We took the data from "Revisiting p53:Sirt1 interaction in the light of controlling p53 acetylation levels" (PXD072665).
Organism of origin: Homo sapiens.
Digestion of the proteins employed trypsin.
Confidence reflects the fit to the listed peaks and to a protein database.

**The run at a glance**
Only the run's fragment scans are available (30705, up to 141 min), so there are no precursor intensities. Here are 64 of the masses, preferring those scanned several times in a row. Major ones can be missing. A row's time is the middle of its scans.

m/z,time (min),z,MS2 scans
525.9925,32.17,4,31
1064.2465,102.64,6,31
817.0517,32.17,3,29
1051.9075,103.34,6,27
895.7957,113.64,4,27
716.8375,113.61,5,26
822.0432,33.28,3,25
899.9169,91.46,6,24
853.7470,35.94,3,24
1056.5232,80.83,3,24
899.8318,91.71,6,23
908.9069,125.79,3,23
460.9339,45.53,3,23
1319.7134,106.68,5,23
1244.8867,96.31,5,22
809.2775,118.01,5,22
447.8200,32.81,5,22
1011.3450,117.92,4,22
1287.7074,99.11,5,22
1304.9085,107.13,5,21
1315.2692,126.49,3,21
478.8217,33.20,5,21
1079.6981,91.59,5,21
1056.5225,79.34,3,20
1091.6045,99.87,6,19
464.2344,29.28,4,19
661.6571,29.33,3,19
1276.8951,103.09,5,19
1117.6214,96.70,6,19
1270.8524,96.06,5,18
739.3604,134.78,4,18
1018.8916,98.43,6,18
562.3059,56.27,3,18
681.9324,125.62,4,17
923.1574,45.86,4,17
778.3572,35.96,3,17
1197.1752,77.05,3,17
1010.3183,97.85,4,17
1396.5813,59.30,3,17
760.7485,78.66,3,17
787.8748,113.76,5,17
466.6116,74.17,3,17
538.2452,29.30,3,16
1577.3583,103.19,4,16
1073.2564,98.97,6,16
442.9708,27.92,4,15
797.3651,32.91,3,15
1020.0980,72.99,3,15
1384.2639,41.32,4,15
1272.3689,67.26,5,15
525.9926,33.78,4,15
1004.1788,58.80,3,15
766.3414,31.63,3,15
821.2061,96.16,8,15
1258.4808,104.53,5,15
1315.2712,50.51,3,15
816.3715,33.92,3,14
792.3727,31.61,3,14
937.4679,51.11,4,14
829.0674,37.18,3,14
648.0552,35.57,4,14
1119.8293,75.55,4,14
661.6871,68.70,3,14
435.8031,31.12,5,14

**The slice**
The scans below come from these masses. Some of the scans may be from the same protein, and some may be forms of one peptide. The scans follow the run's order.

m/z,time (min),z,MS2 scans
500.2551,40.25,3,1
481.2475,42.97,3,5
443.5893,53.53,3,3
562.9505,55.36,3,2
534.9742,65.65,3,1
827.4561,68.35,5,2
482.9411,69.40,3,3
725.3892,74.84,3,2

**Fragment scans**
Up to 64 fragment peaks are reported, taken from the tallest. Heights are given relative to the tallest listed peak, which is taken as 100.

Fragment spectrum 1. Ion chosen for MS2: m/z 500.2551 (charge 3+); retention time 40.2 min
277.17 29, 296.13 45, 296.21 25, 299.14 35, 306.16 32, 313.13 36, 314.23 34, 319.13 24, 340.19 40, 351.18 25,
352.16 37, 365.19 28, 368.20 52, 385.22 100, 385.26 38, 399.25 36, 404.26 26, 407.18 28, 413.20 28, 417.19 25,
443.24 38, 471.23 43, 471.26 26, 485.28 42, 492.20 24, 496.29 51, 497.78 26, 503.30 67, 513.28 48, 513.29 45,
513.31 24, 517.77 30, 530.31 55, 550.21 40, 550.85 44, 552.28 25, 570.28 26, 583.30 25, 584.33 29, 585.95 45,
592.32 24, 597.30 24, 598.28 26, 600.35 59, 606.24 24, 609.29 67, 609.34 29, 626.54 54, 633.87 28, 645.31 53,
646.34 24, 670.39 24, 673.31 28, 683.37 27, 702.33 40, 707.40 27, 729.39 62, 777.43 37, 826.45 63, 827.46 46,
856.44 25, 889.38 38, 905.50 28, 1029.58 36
Suggested sequence: RLDQC[Carbamidomethyl]PESPLQR - firm, 99%
Source protein: Keratinocyte proline-rich protein (KPRP, Q5T749) (or a close relative), a common contaminant
Marked peaks: 385.22 = b3+, 826.45 = y7+, 729.39 = y6+, 600.35 = y5+, 368.20 = b3-NH3+, 496.29 = y4-NH3+, 513.28 = b4+, 365.19 = y6++, 673.31 = b5+, 513.31 = y4+

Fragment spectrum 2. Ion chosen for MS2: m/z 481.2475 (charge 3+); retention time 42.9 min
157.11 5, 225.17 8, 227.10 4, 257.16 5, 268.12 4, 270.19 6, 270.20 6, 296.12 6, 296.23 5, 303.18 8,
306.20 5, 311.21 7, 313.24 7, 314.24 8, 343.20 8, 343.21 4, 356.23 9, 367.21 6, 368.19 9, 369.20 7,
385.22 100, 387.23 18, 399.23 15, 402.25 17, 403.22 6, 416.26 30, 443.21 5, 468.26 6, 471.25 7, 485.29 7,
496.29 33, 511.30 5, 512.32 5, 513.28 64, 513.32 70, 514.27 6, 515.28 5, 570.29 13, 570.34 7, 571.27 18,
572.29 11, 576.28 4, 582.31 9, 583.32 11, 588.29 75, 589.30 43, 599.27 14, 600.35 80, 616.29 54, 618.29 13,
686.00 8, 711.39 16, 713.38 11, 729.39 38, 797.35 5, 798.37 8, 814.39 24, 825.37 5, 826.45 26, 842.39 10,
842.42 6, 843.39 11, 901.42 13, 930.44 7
Relative to scan 1, this peptide measures about 57.02 Da lighter. The peaks in common include scan 1's b3+, b4+, y4+, y5+, y6+ and y7+. Shifted by that mass: scan 1's b5+ to 616.29.
Suggested sequence: RLDQCPESPLQR - firm, 99%
Source protein: Keratinocyte proline-rich protein (KPRP, Q5T749) (or a close relative), a common contaminant
Marked peaks: 385.22 = b3+, 600.35 = y5+, 588.29 = a5+, 513.32 = y4+, 513.28 = b4+, 616.29 = b5+, 729.39 = y6+, 496.29 = y4-NH3+, 416.26 = y3+, 826.45 = y7+, 814.39 = a7+, 711.39 = y6-H2O+, 399.23 = y3-NH3+, 599.27 = b5-NH3+, 570.29 = b10++, 583.32 = y5-NH3+, 843.39 = b7+ iso1, 842.39 = b7+, 368.19 = b3-NH3+, 303.18 = y2+, 485.29 = a4+, 270.19 = b2+, 367.21 = b3-H2O+, 257.16 = y4++, 825.37 = b7-NH3+, 227.10 = int. PE

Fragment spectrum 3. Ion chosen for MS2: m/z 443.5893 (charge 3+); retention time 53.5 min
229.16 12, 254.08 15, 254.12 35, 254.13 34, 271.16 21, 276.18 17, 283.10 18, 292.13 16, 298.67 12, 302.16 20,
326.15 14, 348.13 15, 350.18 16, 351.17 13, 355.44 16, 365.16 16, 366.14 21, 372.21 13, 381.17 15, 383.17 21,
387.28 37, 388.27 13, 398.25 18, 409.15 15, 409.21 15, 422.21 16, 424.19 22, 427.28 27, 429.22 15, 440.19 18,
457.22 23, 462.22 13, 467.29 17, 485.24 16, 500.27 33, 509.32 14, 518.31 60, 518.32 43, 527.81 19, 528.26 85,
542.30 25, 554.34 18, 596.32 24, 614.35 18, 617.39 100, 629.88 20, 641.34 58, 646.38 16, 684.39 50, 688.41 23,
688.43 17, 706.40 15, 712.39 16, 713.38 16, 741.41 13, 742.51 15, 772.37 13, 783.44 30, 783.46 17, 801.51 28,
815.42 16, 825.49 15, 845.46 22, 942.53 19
Suggested sequence: AGENRLAVMVLR - good, 90%
Source protein: Beta-galactosidase (lacZ, P00722, Escherichia coli)
Marked peaks: 617.39 = y5+, 528.26 = b5+, 518.31 = y4+, 641.34 = b6+, 684.39 = a7+, 387.28 = y3+, 801.51 = y7+, 457.22 = int. GENR, 688.41 = y6+, 302.16 = int. AVM, 527.81 = y9-NH3++, 712.39 = b7+

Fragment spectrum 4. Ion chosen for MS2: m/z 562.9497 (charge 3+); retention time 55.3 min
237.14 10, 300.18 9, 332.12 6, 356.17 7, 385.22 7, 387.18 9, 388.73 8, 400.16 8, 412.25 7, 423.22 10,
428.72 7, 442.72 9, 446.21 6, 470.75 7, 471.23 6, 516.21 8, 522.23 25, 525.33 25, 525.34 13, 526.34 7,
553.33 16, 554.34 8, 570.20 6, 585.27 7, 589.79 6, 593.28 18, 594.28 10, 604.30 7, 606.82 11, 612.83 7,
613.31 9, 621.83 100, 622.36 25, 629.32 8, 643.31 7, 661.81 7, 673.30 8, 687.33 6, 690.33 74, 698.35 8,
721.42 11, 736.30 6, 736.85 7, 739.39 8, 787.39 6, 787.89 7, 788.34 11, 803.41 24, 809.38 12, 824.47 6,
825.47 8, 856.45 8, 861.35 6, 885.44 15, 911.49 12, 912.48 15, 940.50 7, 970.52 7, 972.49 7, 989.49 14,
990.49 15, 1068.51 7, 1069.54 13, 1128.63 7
Suggested sequence: LTDDPRWLPAMSER - firm, 99%
Source protein: Beta-galactosidase (lacZ, P00722, Escherichia coli)
Marked peaks: 621.83 = y10++, 690.33 = y6+, 522.23 = y4+, 803.41 = y7+, 593.28 = y5+, 553.33 = int. PRWL, 990.49 = y8+ iso1, 989.49 = y8+, 613.31 = y10-NH3++, 442.72 = b7++, 698.35 = b6+, 516.21 = int. PAMSE, 673.30 = y6-NH3+, 736.85 = y12++, 612.83 = y10-H2O++

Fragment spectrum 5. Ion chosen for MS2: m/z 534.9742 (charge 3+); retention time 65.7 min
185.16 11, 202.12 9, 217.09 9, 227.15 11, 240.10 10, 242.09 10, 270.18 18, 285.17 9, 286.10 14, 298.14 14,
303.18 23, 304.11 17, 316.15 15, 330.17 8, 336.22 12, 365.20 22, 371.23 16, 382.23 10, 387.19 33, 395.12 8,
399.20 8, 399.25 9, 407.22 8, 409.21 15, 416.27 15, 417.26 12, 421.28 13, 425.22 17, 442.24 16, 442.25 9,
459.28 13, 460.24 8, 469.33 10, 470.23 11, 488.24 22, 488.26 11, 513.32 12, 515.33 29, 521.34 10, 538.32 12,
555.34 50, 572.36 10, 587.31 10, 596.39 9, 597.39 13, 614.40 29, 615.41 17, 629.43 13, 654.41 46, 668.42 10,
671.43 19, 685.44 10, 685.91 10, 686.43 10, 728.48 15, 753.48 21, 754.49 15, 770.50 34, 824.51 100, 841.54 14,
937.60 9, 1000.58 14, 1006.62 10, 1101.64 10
Suggested sequence: TMITDSLAVVLQRR - firm, 99%
Source protein: Beta-galactosidase (lacZ, P00722, Escherichia coli)
Marked peaks: 824.51 = y7-NH3+, 555.34 = y4-NH3+, 654.41 = y5-NH3+, 770.50 = y6+, 387.19 = int. DSLA, 753.48 = y6-NH3+, 671.43 = y5+, 270.18 = int. AVV, 304.11 = int. TDS, 371.23 = int. SLAV, 316.15 = int. DSL, 298.14 = int. DSL-H2O, 286.10 = int. TDS-H2O, 841.54 = y7+, 421.28 = y7++, 459.28 = y3+, 336.22 = y5++, 685.91 = y12++, 521.34 = y9++, 572.36 = y4+, 937.60 = y8-NH3+, 442.25 = y3-NH3+, 330.17 = int. ITD

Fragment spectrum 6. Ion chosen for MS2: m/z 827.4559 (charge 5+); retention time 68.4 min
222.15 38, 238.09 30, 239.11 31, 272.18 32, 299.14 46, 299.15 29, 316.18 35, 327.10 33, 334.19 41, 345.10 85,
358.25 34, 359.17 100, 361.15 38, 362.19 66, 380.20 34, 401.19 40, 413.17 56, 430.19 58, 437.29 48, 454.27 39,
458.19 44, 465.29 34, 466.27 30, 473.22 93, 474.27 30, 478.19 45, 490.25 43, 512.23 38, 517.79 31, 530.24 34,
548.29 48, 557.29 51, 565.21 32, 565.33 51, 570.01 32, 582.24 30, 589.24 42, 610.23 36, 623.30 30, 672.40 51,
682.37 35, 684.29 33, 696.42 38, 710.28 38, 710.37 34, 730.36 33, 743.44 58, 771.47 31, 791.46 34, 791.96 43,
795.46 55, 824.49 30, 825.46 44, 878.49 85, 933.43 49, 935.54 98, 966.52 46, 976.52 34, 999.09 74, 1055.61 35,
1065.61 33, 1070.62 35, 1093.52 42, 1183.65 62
Suggested sequence: IITHPNFNGNTLDNDIMLIKLSSPATLNSRVATVSLPR - tentative, 60%; else none of these - tentative, 40%
Source protein: Trypsin (P00761, Sus scrofa), a common contaminant, if the peptide is right
Marked peaks: 878.49 = y17++, 999.09 = y19++, 743.44 = y7+, 672.40 = y6+, 437.29 = a4+, 791.96 = y15++ iso1, 454.27 = y4-H2O+, 1055.61 = y20++, 791.46 = y15++, 976.52 = b9-H2O+, 465.29 = b4+, 824.49 = y8-H2O+

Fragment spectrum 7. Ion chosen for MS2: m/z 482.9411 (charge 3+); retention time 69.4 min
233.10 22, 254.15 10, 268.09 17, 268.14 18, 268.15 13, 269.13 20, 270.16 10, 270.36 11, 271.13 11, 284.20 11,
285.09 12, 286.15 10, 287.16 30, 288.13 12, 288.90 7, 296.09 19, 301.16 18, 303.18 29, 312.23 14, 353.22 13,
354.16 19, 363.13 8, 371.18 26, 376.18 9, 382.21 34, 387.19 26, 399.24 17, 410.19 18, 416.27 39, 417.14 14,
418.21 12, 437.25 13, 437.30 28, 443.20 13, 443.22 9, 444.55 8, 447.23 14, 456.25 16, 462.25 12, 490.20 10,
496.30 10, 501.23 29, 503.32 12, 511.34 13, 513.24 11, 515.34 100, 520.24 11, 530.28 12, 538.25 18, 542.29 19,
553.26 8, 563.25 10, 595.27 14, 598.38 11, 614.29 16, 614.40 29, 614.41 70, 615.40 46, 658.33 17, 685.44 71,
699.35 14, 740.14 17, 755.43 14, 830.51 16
Against scan 5, this peptide measures about 156.10 Da lighter. Moved by the same mass: scan 5's y4+ to 416.27 (y3+ here), y5+ to 515.34 (y4+ here), y6+ to 614.40 (y5+ here), y7+ to 685.44 (y6+ here).
Suggested sequence: TMITDSLAVVLQR - firm, 99%
Source protein: Beta-galactosidase (lacZ, P00722, Escherichia coli)
Marked peaks: 515.34 = y4+, 685.44 = y6+, 416.27 = y3+, 303.18 = y2+, 614.40 = y5+, 233.10 = b2+, 399.24 = y3-NH3+, 312.23 = int. VVL, 447.23 = b4+, 284.20 = int. LAV, 286.15 = y2-NH3+

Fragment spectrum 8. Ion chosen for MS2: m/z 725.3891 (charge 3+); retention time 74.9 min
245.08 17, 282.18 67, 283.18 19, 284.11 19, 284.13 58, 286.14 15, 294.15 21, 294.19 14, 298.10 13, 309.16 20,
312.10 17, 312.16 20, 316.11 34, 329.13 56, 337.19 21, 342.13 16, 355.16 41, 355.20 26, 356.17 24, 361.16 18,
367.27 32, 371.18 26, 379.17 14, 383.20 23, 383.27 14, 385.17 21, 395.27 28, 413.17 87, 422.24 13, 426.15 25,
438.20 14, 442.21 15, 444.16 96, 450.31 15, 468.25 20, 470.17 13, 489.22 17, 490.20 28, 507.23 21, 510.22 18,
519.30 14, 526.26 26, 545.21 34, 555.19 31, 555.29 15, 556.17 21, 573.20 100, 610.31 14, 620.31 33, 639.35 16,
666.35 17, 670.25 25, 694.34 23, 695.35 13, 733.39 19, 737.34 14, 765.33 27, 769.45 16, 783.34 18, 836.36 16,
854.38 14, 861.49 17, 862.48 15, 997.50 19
Suggested sequence: LKFVSDATDNAARFNLTYK - tentative, 40%; else RGGGNDRPQNNRPAAKPRGR - speculative, 20%; else none of these - tentative, 40%
Source protein: Ovochymase-2 (OVCH2, Q7RTZ1), if the peptide is right
Marked peaks under the best match: 862.48 = b8+, 695.35 = b13++

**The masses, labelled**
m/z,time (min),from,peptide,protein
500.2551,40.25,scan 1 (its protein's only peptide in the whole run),RLDQC[Carbamidomethyl]PESPLQR,"KPRP (or a close relative), a contaminant (rests on one peptide)"
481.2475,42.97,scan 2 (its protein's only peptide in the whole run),RLDQCPESPLQR,"KPRP (or a close relative), a contaminant (rests on one peptide)"
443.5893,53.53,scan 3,AGENRLAVMVLR,lacZ
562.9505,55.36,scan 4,LTDDPRWLPAMSER,lacZ
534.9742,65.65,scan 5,TMITDSLAVVLQRR,lacZ
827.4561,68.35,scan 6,IITHPNFNGNTLDNDIMLIKLSSPATLNSRVATVSLPR (uncertain),"Trypsin (P00761) of Sus scrofa, a contaminant, if the peptide is right"
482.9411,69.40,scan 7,TMITDSLAVVLQR,lacZ
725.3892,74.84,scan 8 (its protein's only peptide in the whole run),LKFVSDATDNAARFNLTYK (only a guess),"OVCH2, if the peptide is right (rests on one peptide)"

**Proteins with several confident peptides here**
- Scans 3, 4, 5 and 7: 4 peptides of Beta-galactosidase (lacZ, P00722, Escherichia coli). These scans cover residues 2-15, 180-191 and 427-440 of its 1024 residues.